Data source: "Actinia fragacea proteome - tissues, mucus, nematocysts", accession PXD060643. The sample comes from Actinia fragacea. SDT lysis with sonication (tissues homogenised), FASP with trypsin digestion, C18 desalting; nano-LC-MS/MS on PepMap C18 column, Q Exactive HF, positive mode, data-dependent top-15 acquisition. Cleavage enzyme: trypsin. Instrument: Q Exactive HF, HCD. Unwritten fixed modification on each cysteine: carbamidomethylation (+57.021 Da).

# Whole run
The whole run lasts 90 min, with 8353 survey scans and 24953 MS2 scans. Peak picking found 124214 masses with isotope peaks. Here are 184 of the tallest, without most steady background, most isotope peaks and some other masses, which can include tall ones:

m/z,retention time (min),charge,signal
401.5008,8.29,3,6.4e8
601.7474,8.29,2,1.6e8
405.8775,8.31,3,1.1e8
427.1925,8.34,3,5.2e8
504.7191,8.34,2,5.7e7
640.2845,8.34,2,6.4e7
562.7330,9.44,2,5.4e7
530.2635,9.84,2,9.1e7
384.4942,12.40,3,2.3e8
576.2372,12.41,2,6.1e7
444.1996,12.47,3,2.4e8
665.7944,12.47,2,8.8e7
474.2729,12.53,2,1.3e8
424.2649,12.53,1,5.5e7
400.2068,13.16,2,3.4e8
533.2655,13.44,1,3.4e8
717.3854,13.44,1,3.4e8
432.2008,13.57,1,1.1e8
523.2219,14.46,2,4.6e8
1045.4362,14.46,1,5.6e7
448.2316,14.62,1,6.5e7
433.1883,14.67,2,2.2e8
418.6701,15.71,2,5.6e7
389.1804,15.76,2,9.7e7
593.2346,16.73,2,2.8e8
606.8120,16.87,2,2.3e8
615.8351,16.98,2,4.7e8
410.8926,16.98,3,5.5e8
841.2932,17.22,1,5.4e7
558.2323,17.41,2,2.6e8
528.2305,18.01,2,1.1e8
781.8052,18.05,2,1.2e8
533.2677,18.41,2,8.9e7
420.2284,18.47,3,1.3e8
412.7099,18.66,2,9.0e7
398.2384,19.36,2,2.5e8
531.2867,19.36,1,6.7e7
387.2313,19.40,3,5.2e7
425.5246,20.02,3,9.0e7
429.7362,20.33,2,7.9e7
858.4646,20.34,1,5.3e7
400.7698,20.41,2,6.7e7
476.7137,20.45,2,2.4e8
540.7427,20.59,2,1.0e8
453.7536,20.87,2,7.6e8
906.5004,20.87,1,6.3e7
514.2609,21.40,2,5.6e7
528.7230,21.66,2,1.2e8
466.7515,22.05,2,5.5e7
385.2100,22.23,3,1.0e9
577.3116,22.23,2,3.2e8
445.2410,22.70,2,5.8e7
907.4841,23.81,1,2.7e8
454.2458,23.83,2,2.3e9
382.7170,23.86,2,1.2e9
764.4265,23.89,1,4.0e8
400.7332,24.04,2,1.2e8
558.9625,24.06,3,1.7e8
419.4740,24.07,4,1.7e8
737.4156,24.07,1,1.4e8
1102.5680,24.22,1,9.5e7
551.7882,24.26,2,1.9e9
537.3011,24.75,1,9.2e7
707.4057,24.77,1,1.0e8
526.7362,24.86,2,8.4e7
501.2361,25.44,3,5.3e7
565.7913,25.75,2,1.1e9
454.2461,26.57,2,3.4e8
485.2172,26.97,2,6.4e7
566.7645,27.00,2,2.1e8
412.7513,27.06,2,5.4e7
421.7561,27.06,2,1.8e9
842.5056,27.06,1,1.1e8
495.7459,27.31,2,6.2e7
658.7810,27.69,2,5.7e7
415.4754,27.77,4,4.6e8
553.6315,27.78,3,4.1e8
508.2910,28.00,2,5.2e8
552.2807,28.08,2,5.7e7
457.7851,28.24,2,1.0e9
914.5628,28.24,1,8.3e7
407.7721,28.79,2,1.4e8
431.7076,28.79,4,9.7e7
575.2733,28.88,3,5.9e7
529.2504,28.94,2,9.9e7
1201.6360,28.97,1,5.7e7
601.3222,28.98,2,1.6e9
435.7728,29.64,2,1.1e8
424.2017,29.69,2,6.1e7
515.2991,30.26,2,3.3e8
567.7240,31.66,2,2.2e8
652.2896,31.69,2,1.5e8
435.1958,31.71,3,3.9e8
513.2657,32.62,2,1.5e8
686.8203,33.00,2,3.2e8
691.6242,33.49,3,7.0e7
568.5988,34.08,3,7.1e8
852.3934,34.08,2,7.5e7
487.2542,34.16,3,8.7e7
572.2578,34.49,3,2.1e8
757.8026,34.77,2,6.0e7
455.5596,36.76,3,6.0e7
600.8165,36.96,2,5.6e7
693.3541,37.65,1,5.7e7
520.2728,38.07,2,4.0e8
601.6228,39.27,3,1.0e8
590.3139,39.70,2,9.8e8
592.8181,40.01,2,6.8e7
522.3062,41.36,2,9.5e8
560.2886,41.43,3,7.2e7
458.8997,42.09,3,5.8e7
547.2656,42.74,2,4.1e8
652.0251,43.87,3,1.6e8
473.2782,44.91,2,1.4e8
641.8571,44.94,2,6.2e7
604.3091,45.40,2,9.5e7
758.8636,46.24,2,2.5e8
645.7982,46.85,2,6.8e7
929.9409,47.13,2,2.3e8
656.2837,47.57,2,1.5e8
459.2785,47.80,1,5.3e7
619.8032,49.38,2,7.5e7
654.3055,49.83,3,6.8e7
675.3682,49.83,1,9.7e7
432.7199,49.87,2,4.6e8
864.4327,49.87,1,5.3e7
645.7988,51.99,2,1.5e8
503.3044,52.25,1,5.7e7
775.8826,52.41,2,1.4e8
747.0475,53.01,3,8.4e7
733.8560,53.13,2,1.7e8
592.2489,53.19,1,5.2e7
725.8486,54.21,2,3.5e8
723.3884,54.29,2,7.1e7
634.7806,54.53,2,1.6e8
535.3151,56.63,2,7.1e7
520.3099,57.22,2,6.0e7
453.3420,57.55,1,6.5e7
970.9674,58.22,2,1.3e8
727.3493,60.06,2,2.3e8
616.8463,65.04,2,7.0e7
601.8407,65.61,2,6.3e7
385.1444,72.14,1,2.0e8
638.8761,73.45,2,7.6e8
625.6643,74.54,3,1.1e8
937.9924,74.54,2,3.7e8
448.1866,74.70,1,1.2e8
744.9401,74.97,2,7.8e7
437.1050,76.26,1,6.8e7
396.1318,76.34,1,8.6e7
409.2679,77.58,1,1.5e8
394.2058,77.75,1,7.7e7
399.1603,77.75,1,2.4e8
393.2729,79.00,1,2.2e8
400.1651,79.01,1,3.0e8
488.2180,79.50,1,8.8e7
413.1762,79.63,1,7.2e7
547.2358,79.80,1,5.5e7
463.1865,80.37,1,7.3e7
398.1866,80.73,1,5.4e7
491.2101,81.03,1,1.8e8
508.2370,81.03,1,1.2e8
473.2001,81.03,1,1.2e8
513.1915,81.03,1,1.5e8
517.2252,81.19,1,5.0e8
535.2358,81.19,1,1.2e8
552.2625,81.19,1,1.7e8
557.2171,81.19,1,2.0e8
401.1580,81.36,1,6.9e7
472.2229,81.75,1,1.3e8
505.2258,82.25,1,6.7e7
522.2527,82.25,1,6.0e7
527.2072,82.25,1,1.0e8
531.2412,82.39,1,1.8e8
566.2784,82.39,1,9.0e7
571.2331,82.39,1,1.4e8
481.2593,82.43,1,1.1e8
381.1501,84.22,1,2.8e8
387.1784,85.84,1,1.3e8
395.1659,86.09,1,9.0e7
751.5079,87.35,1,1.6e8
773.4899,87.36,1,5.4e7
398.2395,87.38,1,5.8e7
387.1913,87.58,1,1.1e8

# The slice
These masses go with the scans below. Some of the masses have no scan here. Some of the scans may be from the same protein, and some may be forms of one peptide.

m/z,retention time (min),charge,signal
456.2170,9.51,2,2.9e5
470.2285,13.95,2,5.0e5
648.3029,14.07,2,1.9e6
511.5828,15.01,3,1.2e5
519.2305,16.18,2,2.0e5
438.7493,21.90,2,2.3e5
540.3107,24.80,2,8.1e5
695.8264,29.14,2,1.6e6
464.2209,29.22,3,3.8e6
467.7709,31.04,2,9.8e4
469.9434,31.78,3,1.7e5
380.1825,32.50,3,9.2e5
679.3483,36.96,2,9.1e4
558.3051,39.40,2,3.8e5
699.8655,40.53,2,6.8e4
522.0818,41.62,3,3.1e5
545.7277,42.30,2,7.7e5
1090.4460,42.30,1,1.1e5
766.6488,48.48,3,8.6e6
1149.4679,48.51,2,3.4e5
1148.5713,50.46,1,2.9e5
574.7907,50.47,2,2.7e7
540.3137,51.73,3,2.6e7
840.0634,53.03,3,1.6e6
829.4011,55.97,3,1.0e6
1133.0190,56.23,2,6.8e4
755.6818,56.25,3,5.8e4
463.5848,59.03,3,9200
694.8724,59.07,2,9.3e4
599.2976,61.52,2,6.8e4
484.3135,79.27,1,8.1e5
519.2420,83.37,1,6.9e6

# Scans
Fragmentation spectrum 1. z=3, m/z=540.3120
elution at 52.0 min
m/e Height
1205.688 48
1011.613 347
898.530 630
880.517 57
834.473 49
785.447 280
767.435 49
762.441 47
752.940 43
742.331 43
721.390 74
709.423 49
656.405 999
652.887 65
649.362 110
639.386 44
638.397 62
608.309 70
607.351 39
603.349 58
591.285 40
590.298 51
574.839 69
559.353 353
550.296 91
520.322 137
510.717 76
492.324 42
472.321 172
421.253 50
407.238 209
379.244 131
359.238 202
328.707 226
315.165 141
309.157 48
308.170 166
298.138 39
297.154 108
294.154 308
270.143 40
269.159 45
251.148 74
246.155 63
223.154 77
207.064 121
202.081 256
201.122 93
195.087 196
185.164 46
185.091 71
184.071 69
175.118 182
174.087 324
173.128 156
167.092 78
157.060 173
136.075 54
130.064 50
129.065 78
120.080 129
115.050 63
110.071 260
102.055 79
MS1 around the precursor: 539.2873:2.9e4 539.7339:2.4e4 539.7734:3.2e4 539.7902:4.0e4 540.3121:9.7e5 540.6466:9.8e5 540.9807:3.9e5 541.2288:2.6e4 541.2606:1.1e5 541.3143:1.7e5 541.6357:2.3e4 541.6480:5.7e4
ID: NSIVGHILEP[Oxidation]AIIAR - leaning, 65%
Explained peaks:
ion	m/z
imm. E	102.06
imm. H	110.07
int(GH-CO)	167.09
int(SI-CO)	173.13
a2	174.09
y1	175.12
b2-H2O	184.07
int(P[Oxidation]A)	185.09
int(GH)	195.09
int(SI)	201.12
b2	202.08
int(HI-CO)	223.15
y2	246.16
int(HI)	251.15
int(VGH)	294.15
b3-H2O	297.15
b3-NH3	298.14
int(GHI)	308.17
b3	315.17
y6²⁺	328.71
y3	359.24
int(IVGH)	407.24
int(GHIL)	421.25
y4	472.32
y10²⁺	574.84
b6-H2O	590.30
b6-NH3	591.29
y11²⁺	603.35
b6	608.31
y6-NH3	639.39
y12²⁺	652.89
y6	656.41
y13²⁺	709.42
b7	721.39
y14²⁺	752.94
y7-H2O	767.44
y7	785.45
b8	834.47
y8-H2O	880.52
y8	898.53
y9	1011.61
y11	1205.69

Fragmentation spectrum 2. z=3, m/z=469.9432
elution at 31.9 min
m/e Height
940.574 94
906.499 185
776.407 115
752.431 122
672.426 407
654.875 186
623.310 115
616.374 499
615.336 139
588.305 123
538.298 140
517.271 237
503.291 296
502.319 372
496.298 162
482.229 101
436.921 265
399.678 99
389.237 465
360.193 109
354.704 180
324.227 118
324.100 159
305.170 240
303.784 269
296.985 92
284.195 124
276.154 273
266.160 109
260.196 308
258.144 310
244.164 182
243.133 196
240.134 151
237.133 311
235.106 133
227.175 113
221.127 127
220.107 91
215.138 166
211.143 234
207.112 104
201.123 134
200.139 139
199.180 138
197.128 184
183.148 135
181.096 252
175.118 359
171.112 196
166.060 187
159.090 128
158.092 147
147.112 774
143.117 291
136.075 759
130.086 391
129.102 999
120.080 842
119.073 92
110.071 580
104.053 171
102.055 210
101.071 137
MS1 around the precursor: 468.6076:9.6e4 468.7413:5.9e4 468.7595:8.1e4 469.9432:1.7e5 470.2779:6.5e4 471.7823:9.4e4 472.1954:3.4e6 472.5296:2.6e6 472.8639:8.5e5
ID: VHKEELGLLLEK - confident, 99%
Explained peaks:
ion	m/z
imm. E	102.06
imm. H	110.07
y1-H2O	129.10
y1-NH3	130.09
y1	147.11
b2	237.13
y2-H2O	258.14
y2	276.15
int(LGL)	284.20
y3	389.24
y11³⁺	436.92
y4	502.32
b5	623.31
y11²⁺	654.88
y6	672.43
b8	906.50

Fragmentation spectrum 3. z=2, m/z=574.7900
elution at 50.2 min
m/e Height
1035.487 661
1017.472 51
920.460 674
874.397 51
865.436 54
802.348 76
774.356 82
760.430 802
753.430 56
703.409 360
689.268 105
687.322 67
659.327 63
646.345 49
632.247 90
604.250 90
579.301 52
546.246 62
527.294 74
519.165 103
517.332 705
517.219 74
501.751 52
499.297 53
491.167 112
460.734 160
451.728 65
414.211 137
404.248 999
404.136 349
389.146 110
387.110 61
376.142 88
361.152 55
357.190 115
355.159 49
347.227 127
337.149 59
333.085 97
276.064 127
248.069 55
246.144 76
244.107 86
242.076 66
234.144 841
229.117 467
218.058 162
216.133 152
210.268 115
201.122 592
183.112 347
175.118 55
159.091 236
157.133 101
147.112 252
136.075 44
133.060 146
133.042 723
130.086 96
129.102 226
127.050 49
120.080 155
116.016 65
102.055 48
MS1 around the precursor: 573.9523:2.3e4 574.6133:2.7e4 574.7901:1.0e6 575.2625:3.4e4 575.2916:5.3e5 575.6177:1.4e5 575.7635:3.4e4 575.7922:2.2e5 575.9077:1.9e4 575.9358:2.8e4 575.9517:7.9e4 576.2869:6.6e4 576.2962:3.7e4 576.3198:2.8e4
ID: LDCGWLGISK - confident, 99%
Explained peaks:
ion	m/z
y1-H2O	129.10
y1-NH3	130.09
imm. C(cam)	133.04
y1	147.11
imm. W	159.09
a2	201.12
y2-H2O	216.13
int(CG)	218.06
b2	229.12
y2	234.14
int(GW)	244.11
int(DC-CO)	248.07
int(DC)	276.06
int(DCG)	333.09
y3	347.23
int(GWL)	357.19
a3	361.15
b3	389.15
int(CGW)	404.14
y4	404.25
int(GWLG)	414.21
y8-H2O²⁺	451.73
y8²⁺	460.73
int(CGWL)	517.22
y5	517.33
int(DCGW)	519.17
a5	604.25
b5	632.25
y6	703.41
y7	760.43
a7	774.36
b7	802.35
y8	920.46
y9-H2O	1017.47
y9	1035.49

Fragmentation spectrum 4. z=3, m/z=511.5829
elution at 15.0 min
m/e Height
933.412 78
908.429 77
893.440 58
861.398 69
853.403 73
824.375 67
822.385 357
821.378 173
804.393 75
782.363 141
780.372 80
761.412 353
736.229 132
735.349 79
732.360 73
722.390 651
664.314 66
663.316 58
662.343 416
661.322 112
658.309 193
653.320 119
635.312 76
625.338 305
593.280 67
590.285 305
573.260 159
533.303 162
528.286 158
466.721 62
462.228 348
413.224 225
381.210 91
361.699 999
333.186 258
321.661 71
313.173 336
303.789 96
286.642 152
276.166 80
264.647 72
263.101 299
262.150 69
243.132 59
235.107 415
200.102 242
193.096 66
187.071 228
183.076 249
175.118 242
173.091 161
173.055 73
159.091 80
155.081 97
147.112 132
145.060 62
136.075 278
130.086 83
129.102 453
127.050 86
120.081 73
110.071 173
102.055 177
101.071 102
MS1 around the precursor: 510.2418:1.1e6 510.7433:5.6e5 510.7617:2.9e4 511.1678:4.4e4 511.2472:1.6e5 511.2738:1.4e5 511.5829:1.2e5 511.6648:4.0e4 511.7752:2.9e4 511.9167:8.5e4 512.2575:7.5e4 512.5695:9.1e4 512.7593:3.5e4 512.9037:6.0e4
ID: EANDKLEAAQEASR via the M+1 peak - confident, 99%
Explained peaks:
ion	m/z
imm. Q	101.07
a1	102.06
a2	173.09
y1	175.12
b2-H2O	183.08
y2	262.15
y5-H2O²⁺	286.64
y3	333.19
y4	462.23
y5-NH3	573.26
y5	590.29
b6-H2O	653.32
y6	661.32
y7	732.36
b7-H2O	782.36
b8-H2O	853.40
y8	861.40

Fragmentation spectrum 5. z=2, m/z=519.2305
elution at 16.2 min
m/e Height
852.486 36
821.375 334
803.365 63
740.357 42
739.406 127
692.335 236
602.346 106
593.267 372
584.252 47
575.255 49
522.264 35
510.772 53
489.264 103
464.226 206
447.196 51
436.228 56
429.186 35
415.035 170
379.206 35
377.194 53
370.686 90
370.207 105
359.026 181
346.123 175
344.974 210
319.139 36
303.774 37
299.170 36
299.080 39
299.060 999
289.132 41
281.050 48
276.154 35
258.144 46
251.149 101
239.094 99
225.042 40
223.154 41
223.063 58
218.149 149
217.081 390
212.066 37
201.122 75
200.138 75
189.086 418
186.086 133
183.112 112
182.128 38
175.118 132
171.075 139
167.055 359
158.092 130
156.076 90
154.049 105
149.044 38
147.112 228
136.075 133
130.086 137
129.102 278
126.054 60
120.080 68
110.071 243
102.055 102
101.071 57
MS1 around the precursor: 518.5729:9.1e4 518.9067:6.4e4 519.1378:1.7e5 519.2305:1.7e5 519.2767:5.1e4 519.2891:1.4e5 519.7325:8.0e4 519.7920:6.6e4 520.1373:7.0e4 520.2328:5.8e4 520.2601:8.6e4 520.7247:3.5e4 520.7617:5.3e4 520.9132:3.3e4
ID: SEEVESAMR - confident, 99%
Explained peaks:
ion	m/z
imm. E	102.06
y1-NH3	158.09
y1	175.12
a2	189.09
b2	217.08
y2-NH3	289.13
b3	346.12
y3	377.19
y4-NH3	447.20
y4	464.23
y5-H2O	575.26
y5	593.27
y6	692.34
y7-H2O	803.37
y7	821.38
Apparently also in the isolation window: NALHLAAEAK, charge 2, m/z 519.29; its peaks: y1 147.11, b2 186.09, y2 218.15, b3 299.17, b4 436.23, y5 489.26, y6 602.35, y7 739.41, y8 852.49

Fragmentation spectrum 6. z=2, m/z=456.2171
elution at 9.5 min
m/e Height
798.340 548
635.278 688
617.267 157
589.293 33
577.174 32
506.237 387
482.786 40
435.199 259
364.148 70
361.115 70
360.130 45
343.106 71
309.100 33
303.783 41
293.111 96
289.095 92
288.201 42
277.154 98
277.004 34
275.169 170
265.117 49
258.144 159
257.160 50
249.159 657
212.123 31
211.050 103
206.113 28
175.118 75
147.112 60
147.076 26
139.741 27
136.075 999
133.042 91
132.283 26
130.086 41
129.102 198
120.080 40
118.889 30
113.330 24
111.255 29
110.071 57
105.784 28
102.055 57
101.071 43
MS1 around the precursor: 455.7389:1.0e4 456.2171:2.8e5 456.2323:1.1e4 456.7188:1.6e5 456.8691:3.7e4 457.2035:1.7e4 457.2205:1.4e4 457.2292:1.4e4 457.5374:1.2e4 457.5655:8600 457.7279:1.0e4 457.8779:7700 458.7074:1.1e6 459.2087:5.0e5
ID: IYEACQK - confident, 99%
Explained peaks:
ion	m/z
imm. Q	101.07
imm. E	102.06
y1-H2O	129.10
y1-NH3	130.09
imm. C(cam)	133.04
imm. Y	136.08
y1	147.11
a2	249.16
y2-H2O	257.16
y2-NH3	258.14
int(YE-CO)	265.12
y2	275.17
b2	277.15
int(CQ)	289.10
int(YE)	293.11
int(EAC-H2O)	343.11
int(ACQ)	360.13
int(EAC)	361.12
int(YEA)	364.15
y3	435.20
y4	506.24
y5-H2O	617.27
y5	635.28
y6	798.34

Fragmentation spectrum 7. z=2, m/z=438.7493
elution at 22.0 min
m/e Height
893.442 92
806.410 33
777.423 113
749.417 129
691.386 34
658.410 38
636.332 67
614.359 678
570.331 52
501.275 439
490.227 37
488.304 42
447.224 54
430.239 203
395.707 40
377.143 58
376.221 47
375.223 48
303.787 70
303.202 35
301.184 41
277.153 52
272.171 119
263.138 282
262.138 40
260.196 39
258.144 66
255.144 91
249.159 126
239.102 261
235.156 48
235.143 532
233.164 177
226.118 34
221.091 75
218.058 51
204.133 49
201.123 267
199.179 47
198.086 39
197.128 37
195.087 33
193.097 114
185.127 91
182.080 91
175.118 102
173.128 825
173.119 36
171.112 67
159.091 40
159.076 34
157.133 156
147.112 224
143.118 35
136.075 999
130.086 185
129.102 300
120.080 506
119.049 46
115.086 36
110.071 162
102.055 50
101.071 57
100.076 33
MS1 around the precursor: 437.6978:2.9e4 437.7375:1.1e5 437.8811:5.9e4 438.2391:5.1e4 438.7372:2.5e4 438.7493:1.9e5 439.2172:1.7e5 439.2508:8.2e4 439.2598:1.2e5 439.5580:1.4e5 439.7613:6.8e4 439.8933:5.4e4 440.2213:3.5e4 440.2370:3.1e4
ID: VYLAGTPR - confident, 99%
Explained peaks:
ion	m/z
imm. Y	136.08
int(LA-CO)	157.13
int(GT)	159.08
y1	175.12
int(LA)	185.13
a2	235.14
int(YL-CO)	249.16
y2-NH3	255.14
b2	263.14
y2	272.17
int(YL)	277.15
b3	376.22
y4	430.24
y5	501.28
y6	614.36
y7	777.42

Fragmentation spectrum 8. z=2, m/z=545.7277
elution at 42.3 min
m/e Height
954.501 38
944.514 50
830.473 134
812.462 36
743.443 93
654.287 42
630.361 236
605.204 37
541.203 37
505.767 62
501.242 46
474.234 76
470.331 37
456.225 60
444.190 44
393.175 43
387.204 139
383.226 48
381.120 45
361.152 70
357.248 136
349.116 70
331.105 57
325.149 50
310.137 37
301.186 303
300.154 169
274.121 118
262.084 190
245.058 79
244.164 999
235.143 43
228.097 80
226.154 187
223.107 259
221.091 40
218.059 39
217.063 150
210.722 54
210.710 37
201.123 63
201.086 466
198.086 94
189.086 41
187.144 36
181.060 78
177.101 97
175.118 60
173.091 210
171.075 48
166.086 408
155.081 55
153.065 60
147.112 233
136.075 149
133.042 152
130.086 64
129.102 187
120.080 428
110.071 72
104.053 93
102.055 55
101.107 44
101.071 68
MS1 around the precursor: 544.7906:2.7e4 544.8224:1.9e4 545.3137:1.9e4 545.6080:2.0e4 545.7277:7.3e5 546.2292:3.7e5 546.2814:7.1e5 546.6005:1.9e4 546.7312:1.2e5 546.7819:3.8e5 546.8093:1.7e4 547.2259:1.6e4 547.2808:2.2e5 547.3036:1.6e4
ID: AEVYGCTSGF - confident, 98%
Explained peaks:
ion	m/z
imm. E	102.06
imm. F	120.08
imm. C(cam)	133.04
imm. Y	136.08
y1	166.09
a2	173.09
b2	201.09
y2	223.11
b3	300.15
y3	310.14
int(CTS-H2O)	331.11
int(CTS)	349.12
int(YGC)	381.12
y4-H2O	393.18

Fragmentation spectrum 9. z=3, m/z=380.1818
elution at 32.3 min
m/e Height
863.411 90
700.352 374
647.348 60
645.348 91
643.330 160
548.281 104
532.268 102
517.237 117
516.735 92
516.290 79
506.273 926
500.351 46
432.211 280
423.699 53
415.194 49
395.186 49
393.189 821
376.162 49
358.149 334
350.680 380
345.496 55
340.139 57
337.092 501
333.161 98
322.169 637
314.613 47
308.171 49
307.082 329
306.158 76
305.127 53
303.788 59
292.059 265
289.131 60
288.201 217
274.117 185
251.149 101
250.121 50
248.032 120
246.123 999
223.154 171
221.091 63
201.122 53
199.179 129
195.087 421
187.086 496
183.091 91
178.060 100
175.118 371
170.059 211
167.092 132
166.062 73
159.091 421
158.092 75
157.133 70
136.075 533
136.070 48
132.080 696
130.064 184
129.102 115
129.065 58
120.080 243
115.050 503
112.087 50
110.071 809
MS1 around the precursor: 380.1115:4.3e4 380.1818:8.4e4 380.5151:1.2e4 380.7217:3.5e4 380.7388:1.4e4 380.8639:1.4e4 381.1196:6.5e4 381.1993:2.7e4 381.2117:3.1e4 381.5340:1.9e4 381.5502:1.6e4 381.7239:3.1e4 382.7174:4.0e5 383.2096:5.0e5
ID: SWYGHISMR via the M+2 peak - confident, 99%
Explained peaks:
ion	m/z
imm. H	110.07
imm. R-NH3	112.09
imm. Y	136.08
y1-NH3	158.09
imm. W	159.09
int(GH-CO)	167.09
y1	175.12
int(GH)	195.09
int(IS)	201.12
int(YG)	221.09
int(HI-CO)	223.15
a2	246.12
int(HI)	251.15
b2	274.12
y2-NH3	289.13
y2	306.16
int(GHI)	308.17
y5²⁺	322.17
y6²⁺	350.68
int(YGH)	358.15
y3-NH3	376.16
y3	393.19
y7-NH3²⁺	423.70
y7²⁺	432.21
y4	506.27
y8-NH3²⁺	516.74
y8-NH3²⁺ 13C	517.24
y5	643.33
y6	700.35
y7	863.41

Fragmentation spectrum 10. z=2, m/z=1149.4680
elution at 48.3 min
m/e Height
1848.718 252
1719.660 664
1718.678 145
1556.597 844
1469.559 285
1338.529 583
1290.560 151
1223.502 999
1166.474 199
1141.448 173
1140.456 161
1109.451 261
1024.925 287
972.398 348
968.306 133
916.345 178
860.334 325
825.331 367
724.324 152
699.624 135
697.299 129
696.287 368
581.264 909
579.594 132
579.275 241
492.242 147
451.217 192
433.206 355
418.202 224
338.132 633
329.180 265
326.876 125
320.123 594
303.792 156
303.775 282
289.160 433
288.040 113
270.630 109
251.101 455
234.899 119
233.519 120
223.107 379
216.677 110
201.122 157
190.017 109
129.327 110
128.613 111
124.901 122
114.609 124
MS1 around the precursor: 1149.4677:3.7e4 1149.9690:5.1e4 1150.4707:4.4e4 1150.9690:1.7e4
ID: TYAVQYSM[Oxidation]DGGHFEDYQ[Deamidated]GGR - confident, 99%
Explained peaks:
ion	m/z
y3	289.16
y4	418.20
y5	581.26
y6	696.29
y7	825.33
y8	972.40
y9	1109.45
p-H2O²⁺	1140.46
y10	1166.47
y11	1223.50
y12	1338.53

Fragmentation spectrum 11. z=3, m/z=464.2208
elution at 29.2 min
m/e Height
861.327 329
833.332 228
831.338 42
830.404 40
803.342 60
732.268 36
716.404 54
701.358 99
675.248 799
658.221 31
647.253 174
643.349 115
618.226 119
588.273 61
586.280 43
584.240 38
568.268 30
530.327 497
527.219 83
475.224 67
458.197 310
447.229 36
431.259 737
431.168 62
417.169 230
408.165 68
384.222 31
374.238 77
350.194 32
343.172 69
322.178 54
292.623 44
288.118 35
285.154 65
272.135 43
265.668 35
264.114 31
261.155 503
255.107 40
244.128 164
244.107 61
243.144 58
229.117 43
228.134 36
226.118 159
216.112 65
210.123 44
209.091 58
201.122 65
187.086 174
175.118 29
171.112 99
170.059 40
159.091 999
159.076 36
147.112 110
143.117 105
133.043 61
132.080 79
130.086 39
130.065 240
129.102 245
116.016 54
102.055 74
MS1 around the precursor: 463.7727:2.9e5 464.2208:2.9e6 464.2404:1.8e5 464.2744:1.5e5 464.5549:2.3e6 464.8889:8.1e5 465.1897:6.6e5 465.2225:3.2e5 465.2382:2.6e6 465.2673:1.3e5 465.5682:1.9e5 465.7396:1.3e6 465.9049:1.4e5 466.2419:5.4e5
ID: DRADCGWVGINK - confident, 99%
Explained peaks:
ion	m/z
y1-H2O	129.10
y1-NH3	130.09
imm. C(cam)	133.04
int(GI-CO)	143.12
y1	147.11
imm. W	159.09
int(GI)	171.11
int(GW-CO)	216.11
int(IN)	228.13
y2-H2O	243.14
int(GW)	244.11
y2-NH3	244.13
b2-NH3	255.11
y2	261.16
y5²⁺	265.67
b2	272.14
int(GIN)	285.15
b3	343.17
y6-NH3²⁺	350.19
y3	374.24
int(VGIN)	384.22
b7²⁺	431.17
y4	431.26
b4	458.20
y5	530.33
b5	618.23
a6	647.25
b6-NH3	658.22
b6	675.25
y6	716.40
a7	833.33
b7	861.33

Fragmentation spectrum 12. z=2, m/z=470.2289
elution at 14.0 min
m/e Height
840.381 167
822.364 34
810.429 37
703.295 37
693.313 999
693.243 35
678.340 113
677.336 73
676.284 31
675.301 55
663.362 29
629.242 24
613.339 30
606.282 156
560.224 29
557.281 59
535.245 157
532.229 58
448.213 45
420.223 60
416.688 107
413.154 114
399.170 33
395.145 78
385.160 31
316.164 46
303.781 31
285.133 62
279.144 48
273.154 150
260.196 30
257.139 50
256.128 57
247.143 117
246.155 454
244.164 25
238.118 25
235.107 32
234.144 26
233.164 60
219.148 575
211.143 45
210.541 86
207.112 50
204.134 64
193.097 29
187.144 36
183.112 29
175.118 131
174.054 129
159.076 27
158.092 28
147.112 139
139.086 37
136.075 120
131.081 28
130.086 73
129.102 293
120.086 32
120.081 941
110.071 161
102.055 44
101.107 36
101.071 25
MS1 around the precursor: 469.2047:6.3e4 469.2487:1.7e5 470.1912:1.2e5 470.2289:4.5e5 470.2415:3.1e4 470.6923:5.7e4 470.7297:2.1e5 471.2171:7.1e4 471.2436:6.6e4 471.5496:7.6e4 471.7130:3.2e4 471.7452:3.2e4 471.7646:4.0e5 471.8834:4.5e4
ID: VFSASSDAR - confident, 99%
Explained peaks:
ion	m/z
imm. F	120.08
int(SA-CO)	131.08
y1-NH3	158.09
int(SA)	159.08
y1	175.12
int(FS-CO)	207.11
a2	219.15
int(FS)	235.11
y2	246.16
b2	247.14
b3-H2O	316.16
y4	448.21
y5	535.25
y6	606.28
y7-H2O	675.30
b7-H2O	676.28
y7	693.31
y8-H2O	822.36
y8	840.38

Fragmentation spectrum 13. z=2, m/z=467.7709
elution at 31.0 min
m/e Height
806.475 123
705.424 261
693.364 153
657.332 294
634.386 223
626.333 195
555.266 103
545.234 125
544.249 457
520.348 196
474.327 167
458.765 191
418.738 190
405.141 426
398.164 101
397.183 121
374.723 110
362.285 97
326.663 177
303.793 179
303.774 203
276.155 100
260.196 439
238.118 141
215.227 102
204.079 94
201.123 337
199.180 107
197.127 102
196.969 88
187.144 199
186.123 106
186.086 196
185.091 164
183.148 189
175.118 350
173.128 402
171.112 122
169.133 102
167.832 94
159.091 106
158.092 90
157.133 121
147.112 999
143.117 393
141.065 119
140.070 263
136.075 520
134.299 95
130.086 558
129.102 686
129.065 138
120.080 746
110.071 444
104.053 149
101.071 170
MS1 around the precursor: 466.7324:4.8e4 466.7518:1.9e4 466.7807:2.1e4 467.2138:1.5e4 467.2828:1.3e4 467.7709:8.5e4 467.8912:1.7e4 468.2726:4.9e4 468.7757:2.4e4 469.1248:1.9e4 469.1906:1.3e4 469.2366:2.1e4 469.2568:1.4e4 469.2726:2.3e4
ID: QTANFIIK - confident, 98%
Explained peaks:
ion	m/z
a1	101.07
imm. F	120.08
y1-H2O	129.10
y1-NH3	130.09
y1	147.11
y2	260.20
b4-H2O	397.18
b4-NH3	398.16
p-H2O²⁺	458.77
y4	520.35
b5-H2O	544.25
b5-NH3	545.23
y5	634.39
b6-H2O	657.33
y6	705.42
y7	806.48

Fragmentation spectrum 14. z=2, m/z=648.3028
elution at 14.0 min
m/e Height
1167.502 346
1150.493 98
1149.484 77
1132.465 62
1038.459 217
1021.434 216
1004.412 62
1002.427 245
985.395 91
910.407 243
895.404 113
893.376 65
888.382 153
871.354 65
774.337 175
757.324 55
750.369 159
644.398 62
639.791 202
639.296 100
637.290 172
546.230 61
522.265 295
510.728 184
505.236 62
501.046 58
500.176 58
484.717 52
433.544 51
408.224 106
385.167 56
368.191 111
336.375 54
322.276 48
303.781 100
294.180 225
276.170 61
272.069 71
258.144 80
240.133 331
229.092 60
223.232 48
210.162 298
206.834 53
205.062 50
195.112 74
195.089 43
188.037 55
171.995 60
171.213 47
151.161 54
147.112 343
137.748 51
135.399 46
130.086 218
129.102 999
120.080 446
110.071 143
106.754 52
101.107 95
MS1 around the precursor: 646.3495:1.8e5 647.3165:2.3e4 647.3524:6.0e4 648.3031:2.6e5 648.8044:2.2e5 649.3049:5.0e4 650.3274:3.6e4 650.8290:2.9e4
ID: KEQCLDNNFK - confident, 99%
Explained peaks:
ion	m/z
a1	101.11
imm. F	120.08
y1-H2O	129.10
y1-NH3	130.09
y1	147.11
int(NN)	229.09
b2-H2O	240.13
b2	258.14
y2-H2O	276.17
y2	294.18
b3-H2O	368.19
y3	408.22
y4-NH3	505.24
y8-H2O²⁺	510.73
y4	522.27
b4	546.23
y5	637.29
p-H2O²⁺	639.30
p-NH3²⁺	639.79
y6	750.37
b6-NH3	757.32
b6	774.34
b7-NH3	871.35
b7	888.38
y7-NH3	893.38
y7	910.41
b8-NH3	985.40
b8	1002.43
y8-NH3	1021.43
y8	1038.46
b9-NH3	1132.47
b9	1149.48
y9-NH3	1150.49
y9	1167.50

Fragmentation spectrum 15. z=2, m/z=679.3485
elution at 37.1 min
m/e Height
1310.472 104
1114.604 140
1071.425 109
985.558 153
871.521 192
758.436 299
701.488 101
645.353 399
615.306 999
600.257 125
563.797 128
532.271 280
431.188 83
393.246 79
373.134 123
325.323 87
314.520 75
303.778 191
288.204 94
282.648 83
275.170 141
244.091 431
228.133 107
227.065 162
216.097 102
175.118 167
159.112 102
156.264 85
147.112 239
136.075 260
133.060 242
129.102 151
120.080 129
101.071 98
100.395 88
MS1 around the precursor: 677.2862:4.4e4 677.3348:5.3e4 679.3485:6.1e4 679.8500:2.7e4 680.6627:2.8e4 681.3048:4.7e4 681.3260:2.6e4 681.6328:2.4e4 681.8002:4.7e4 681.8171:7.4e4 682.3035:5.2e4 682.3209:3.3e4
ID: DQENLLLEQQK - confident, 99%
Explained peaks:
ion	m/z
imm. Q	101.07
y1-H2O	129.10
y1	147.11
a2	216.10
b2-NH3	227.07
int(NL)	228.13
b2	244.09
y2	275.17
b3	373.13
y4	532.27
b5	600.26
y5	645.35
y6	758.44
y7	871.52
y8	985.56
y9	1114.60

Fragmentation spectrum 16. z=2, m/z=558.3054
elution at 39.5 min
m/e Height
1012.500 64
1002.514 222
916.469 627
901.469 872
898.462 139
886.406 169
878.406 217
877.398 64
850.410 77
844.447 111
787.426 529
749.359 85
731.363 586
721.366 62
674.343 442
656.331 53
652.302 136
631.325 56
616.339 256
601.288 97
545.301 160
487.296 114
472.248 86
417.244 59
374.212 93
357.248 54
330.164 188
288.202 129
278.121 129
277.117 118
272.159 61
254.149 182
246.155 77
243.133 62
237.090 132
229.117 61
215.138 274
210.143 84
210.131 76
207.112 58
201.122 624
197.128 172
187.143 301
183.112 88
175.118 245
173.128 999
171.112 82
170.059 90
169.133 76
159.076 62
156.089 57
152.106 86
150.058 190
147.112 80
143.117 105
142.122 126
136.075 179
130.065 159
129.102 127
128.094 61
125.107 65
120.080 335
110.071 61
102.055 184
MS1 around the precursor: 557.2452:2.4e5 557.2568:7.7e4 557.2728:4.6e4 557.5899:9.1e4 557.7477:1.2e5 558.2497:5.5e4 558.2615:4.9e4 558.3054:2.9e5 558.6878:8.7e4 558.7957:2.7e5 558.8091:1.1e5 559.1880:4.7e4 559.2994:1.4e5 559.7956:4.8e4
ID: LTGLDELQAR - confident, 99%
Explained peaks:
ion	m/z
imm. E	102.06
y1	175.12
a2	187.14
b2-H2O	197.13
b2	215.14
y2	246.16
b3-H2O	254.15
b3	272.16
y3	374.21
y4	487.30
y5	616.34
y6	731.36
y7	844.45
y8	901.47
y9	1002.51

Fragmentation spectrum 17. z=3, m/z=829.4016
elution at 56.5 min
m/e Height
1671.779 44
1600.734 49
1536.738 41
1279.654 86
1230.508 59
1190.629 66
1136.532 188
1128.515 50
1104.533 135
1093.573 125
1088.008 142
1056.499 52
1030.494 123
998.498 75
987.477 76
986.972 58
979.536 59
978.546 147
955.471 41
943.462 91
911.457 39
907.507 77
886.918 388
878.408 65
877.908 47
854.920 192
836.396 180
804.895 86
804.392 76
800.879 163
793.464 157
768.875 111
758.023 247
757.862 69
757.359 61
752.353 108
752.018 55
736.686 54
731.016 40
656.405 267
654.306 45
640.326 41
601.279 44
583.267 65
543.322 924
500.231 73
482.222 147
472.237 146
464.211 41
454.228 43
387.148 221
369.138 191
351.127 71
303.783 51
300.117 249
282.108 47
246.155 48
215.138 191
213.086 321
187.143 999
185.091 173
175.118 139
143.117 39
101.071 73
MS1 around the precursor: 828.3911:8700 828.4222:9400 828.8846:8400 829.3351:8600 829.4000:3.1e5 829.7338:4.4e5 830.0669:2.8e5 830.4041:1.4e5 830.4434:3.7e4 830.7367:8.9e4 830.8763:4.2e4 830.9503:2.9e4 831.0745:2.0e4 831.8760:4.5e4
ID: TIPDSSITASSMWNANHSPSRAR - fairly confident, 90%
Explained peaks:
ion	m/z
y1	175.12
a2	187.14
b2	215.14
y2	246.16
int(PDS-H2O)	282.11
int(PDS)	300.12
int(PDSS)	387.15
y8-NH3²⁺	454.23
b6-H2O	583.27
b6	601.28
y13²⁺	757.36
y13²⁺ 13C	757.86
y21³⁺	758.02
y14²⁺	800.88
y15²⁺	836.40
y16-H2O²⁺	877.91
y16-NH3²⁺	878.41
y16²⁺	886.92
y17²⁺	943.46
b10-H2O	955.47
y18²⁺	986.97
y18²⁺ 13C	987.48
y19²⁺	1030.49
y20²⁺	1088.01
y21²⁺	1136.53
y14	1600.73
y15	1671.78

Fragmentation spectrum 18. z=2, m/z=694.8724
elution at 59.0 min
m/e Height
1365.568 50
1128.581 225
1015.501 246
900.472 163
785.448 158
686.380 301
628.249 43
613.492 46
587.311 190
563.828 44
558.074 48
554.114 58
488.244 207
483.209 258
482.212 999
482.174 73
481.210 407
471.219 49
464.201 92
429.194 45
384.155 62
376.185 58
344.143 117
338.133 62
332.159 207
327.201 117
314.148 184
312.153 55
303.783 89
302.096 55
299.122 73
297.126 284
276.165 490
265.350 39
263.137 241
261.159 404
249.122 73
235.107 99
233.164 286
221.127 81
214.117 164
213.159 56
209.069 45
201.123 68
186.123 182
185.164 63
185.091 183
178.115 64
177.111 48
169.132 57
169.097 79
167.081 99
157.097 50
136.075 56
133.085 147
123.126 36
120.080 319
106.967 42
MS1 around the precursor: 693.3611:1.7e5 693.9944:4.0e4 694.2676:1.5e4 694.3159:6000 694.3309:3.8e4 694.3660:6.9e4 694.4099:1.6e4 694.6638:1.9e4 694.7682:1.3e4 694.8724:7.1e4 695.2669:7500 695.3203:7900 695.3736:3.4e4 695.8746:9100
ID: IFIDDVVVPDTR - confident, 99%
Explained peaks:
ion	m/z
imm. F	120.08
a2	233.16
b2	261.16
y2	276.17
int(VPD)	312.15
int(IDD)	344.14
int(FID)	376.19
int(DDVV)	429.19
y4-NH3	471.22
y4	488.24
y5	587.31
y6	686.38
y7	785.45
y8	900.47
y9	1015.50
y10	1128.58

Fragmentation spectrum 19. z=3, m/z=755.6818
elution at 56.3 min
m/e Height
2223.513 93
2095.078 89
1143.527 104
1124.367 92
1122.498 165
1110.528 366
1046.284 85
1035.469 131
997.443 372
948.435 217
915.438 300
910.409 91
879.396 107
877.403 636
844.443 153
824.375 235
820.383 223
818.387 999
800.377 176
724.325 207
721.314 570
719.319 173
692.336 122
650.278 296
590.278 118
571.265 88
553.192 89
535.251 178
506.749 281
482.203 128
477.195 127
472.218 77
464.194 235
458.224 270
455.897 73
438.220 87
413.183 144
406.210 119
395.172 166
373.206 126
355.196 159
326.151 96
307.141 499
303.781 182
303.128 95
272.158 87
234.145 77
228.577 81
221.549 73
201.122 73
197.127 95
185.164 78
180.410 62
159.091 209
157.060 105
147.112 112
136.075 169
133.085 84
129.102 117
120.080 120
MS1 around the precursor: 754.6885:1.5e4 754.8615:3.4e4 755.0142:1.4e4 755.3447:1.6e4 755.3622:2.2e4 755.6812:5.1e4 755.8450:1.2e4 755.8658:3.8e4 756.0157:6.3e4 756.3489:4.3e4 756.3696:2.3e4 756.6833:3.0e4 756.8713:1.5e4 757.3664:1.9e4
ID: VPTYDLEPPMSSAGVADEVCK - confident, 99%
Explained peaks:
ion	m/z
y1-H2O	129.10
imm. Y	136.08
y1	147.11
b2	197.13
int(SSAG)	303.13
y2	307.14
int(PPM)	326.15
y3	406.21
int(PPMS)	413.18
int(PTYD)	477.20
y4	535.25
int(PTYDL)	590.28
y5	650.28
int(PTYDLE)	719.32
y6	721.31
y14²⁺	724.33
b7-H2O	800.38
b7	818.39
y7	820.38
y8	877.40
b8	915.44
y9	948.44
y10	1035.47
y11	1122.50
b10	1143.53

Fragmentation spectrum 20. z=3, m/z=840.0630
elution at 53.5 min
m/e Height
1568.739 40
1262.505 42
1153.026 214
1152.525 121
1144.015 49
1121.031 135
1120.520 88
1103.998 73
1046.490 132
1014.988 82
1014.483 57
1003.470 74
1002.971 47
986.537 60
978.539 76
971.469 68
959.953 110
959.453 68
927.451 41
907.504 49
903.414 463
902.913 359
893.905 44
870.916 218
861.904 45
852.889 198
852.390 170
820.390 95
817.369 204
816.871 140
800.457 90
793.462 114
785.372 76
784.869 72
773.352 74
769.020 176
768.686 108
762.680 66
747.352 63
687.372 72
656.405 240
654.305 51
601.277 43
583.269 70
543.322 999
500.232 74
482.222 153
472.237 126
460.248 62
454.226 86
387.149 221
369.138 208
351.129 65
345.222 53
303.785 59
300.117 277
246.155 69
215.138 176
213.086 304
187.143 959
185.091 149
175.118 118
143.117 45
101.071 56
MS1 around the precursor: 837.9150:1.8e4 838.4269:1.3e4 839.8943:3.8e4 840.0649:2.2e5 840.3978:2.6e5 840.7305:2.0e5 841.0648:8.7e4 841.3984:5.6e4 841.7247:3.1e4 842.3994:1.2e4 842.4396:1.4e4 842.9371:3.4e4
ID: TIPDSSITASSM[Oxidation]WNANHSP[Oxidation]SRAR - doubtful, 35%; alternatively TIPDSSITASSM[Oxidation]W[Oxidation]NANHSPSRAR - doubtful, 20%; alternatively TIPDSSITASSM[Oxidation]WNANH[Oxidation]SPSRAR - doubtful, 15%
Explained peaks, taking the likeliest candidate:
ion	m/z
y1	175.12
a2	187.14
b2	215.14
y2	246.16
int(PDS)	300.12
int(PDSS)	387.15
int(PDSSI)	500.23
b6-H2O	583.27
b6	601.28
y21³⁺	768.69
y21³⁺ 13C	769.02
y13²⁺	773.35
y14-CH4SO²⁺	784.87
y14-CH4SO²⁺ 13C	785.37
y14²⁺	816.87
y14²⁺ 13C	817.37
y15-CH4SO²⁺	820.39
y15²⁺	852.39
y15²⁺ 13C	852.89
y16-CH4SO²⁺	870.92
y16-H2O²⁺	893.91
y16²⁺	902.91
y16²⁺ 13C	903.41
y17-CH4SO²⁺	927.45
y17²⁺	959.45
y17²⁺ 13C	959.95
y18²⁺	1002.97
y18²⁺ 13C	1003.47
y19-CH4SO²⁺	1014.48
y19-CH4SO²⁺ 13C	1014.99
y19²⁺	1046.49
y20²⁺	1104.00
y21-CH4SO²⁺	1120.52
y21-NH3²⁺	1144.02
y21²⁺	1152.53
y21²⁺ 13C	1153.03
y14-CH4SO	1568.74

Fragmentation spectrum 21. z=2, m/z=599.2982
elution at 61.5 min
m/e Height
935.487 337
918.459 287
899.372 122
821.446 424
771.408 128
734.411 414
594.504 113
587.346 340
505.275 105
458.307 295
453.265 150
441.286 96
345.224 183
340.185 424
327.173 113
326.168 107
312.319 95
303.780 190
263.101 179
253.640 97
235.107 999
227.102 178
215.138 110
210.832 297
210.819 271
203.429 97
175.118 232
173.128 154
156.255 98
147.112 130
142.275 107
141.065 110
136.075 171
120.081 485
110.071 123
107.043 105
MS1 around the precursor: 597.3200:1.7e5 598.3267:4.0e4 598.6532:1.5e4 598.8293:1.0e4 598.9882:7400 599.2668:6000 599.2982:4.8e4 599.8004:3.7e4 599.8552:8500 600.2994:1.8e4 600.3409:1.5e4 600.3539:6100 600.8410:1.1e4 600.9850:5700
ID: DFNSFELGLR - confident, 99%
Explained peaks:
ion	m/z
imm. F	120.08
y1	175.12
a2	235.11
b2	263.10
y3	345.22
y4-NH3	441.29
y4	458.31
y5	587.35
y6	734.41
y7	821.45
y8-NH3	918.46
y8	935.49

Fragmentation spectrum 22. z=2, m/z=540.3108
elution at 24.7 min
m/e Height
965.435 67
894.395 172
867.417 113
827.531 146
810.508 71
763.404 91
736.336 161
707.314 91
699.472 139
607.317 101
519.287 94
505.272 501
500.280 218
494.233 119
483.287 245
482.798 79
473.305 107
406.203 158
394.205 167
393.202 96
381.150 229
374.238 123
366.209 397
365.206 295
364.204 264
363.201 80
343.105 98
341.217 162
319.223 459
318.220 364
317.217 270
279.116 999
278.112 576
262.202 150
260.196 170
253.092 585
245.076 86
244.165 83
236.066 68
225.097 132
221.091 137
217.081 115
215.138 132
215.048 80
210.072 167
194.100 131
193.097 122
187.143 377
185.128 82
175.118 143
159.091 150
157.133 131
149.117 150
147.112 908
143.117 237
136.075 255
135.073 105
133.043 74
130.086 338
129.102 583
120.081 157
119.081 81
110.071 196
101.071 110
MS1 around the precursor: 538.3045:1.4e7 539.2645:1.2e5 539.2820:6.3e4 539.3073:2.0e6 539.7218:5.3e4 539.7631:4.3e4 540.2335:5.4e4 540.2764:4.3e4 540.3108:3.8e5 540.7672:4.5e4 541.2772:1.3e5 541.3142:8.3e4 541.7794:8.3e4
ID: DHQLIVGAVK - confident, 99%
Explained peaks:
ion	m/z
imm. Q	101.07
imm. H	110.07
y1-H2O	129.10
y1-NH3	130.09
y1	147.11
a2	225.10
b2	253.09
y3	317.22
int(IVGA)	341.22
y4	374.24
b3	381.15
y5	473.31
y9²⁺	482.80
b4	494.23
b5	607.32
y7	699.47
b7	763.40
y8-NH3	810.51
y8	827.53

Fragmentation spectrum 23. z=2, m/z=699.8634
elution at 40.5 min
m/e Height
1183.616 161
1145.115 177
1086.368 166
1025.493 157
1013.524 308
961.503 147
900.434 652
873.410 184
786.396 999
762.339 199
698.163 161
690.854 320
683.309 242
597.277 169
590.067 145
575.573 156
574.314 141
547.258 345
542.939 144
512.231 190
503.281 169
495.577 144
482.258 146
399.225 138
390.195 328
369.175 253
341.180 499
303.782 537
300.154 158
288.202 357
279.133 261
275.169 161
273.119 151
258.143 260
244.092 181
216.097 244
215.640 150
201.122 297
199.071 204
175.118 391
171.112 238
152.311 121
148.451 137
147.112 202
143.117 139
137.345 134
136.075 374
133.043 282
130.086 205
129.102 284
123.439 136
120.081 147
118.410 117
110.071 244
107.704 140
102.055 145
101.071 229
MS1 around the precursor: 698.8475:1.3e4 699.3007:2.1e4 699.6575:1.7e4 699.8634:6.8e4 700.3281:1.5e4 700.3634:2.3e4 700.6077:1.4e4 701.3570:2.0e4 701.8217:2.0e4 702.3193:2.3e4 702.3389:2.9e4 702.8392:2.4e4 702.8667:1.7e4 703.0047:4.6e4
ID: QSGLINPDALDQK - confident, 99%
Explained peaks:
ion	m/z
a1	101.07
y1-H2O	129.10
y1-NH3	130.09
y1	147.11
b2-NH3	199.07
b2	216.10
y2-NH3	258.14
b3	273.12
y2	275.17
int(DAL)	300.15
b4-NH3	369.18
y3	390.20
b5-NH3	482.26
y4	503.28
int(PDALD)	512.23
y5	574.31
p-H2O²⁺	690.85
y7	786.40
y8	900.43
y9	1013.52
y11	1183.62

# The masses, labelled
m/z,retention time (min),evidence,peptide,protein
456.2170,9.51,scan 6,IYEACQK,"2,3-bisphosphoglycerate-independent phosphoglycerate mutase (A0A6P8IKM3)"
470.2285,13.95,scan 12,VFSASSDAR,Talin-2-like (A0A6P8IU60)
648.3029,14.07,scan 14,KEQCLDNNFK,Integumentary mucin C.1-like (A0A6P8IC48)
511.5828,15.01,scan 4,EANDKLEAAQEASR via the M+1 peak,Switch-associated protein 70-like (A0A6P8IQN5)
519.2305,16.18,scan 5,SEEVESAMR,Protein-L-isoaspartate(D-aspartate) O-methyltransferase (A0A6P8HIQ0)
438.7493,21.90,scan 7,VYLAGTPR,Switch-associated protein 70-like (A0A6P8IQN5)
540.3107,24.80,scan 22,DHQLIVGAVK,phenylalanine--tRNA ligase (A0A6P8HDA5)
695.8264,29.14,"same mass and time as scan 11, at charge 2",DRADCGWVGINK,Integumentary mucin C.1-like (A0A6P8IC48)
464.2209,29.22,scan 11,DRADCGWVGINK,Integumentary mucin C.1-like (A0A6P8IC48)
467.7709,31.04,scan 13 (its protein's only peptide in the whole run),QTANFIIK,NPC intracellular cholesterol transporter 2-like (A0A6P8IUF0) (rests on one peptide)
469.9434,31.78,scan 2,VHKEELGLLLEK,Switch-associated protein 70-like (A0A6P8IQN5)
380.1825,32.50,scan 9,SWYGHISMR via the M+2 peak,Uncharacterized protein LOC116298543 (A0A6P8ICS9)
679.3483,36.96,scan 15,DQENLLLEQQK,Switch-associated protein 70-like (A0A6P8IQN5)
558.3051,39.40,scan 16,LTGLDELQAR,Talin-2-like (A0A6P8IU60)
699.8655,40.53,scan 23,QSGLINPDALDQK,A disintegrin and metalloproteinase with thrombospondin motifs adt-1-like isoform X1 (A0A6P8I8Z5)
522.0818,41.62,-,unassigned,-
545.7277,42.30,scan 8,AEVYGCTSGF,Uncharacterized protein LOC116298543 (A0A6P8ICS9)
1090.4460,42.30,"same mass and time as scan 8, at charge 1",AEVYGCTSGF,Uncharacterized protein LOC116298543 (A0A6P8ICS9)
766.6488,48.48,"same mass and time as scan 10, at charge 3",TYAVQYSM[Oxidation]DGGHFEDYQ[Deamidated]GGR,Uncharacterized protein LOC116298543 (A0A6P8ICS9)
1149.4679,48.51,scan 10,TYAVQYSM[Oxidation]DGGHFEDYQ[Deamidated]GGR,Uncharacterized protein LOC116298543 (A0A6P8ICS9)
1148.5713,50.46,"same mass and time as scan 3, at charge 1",LDCGWLGISK,Integumentary mucin C.1-like (A0A6P8IC48)
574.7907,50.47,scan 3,LDCGWLGISK,Integumentary mucin C.1-like (A0A6P8IC48)
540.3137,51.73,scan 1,NSIVGHILEP[Oxidation]AIIAR (uncertain),"Uncharacterized protein LOC116298543 (A0A6P8ICS9), if the peptide is right"
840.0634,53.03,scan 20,TIPDSSITASSM[Oxidation]WNANHSP[Oxidation]SRAR (only a guess),"Uncharacterized protein LOC116298543 (A0A6P8ICS9), if the peptide is right"
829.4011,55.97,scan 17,TIPDSSITASSMWNANHSPSRAR,Uncharacterized protein LOC116298543 (A0A6P8ICS9)
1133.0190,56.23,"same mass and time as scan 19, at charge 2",VPTYDLEPPMSSAGVADEVCK,"2,3-bisphosphoglycerate-independent phosphoglycerate mutase (A0A6P8IKM3)"
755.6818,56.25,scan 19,VPTYDLEPPMSSAGVADEVCK,"2,3-bisphosphoglycerate-independent phosphoglycerate mutase (A0A6P8IKM3)"
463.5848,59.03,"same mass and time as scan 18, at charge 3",IFIDDVVVPDTR,Titin-like (A0A6P8ISM0)
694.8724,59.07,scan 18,IFIDDVVVPDTR,Titin-like (A0A6P8ISM0)
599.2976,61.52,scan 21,DFNSFELGLR,A disintegrin and metalloproteinase with thrombospondin motifs adt-1-like isoform X1 (A0A6P8I8Z5)
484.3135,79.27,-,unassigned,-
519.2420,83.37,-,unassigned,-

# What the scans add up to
- Scans 2, 4, 7 and 15: 4 peptides of Switch-associated protein 70-like (LOC116303334, A0A6P8IQN5, Actinia tenebrosa). These scans cover residues 149-160, 196-203, 352-362 and 492-505 of its 848 residues.
- Scans 3, 11 and 14: 3 peptides of Integumentary mucin C.1-like (LOC116298803, A0A6P8IC48, Actinia tenebrosa). These scans cover residues 37-46, 99-108 and 143-154 of its 184 residues.
- Scans 6 and 19: 2 peptides of 2,3-bisphosphoglycerate-independent phosphoglycerate mutase (LOC116302246, A0A6P8IKM3, Actinia tenebrosa). These scans cover residues 367-387 and 430-436 of its 515 residues.
- Scans 8, 9, 10 and 17: 4 peptides of Uncharacterized protein LOC116298543 (LOC116298543, A0A6P8ICS9, Actinia tenebrosa). These scans cover residues 1628-1650, 1701-1720, 1751-1759 and 1917-1926 of its 2433 residues. Scans 1 and 20 may belong here too.
- Scans 12 and 16: 2 peptides of Talin-2-like (LOC116304195, A0A6P8IU60, Actinia tenebrosa). These scans cover residues 297-306 and 2403-2411 of its 2562 residues.
- Scans 21 and 23: 2 peptides of A disintegrin and metalloproteinase with thrombospondin motifs adt-1-like isoform X1 (LOC116297102, A0A6P8I8Z5, Actinia tenebrosa). These scans cover residues 1284-1293 and 1442-1454 of its 1468 residues.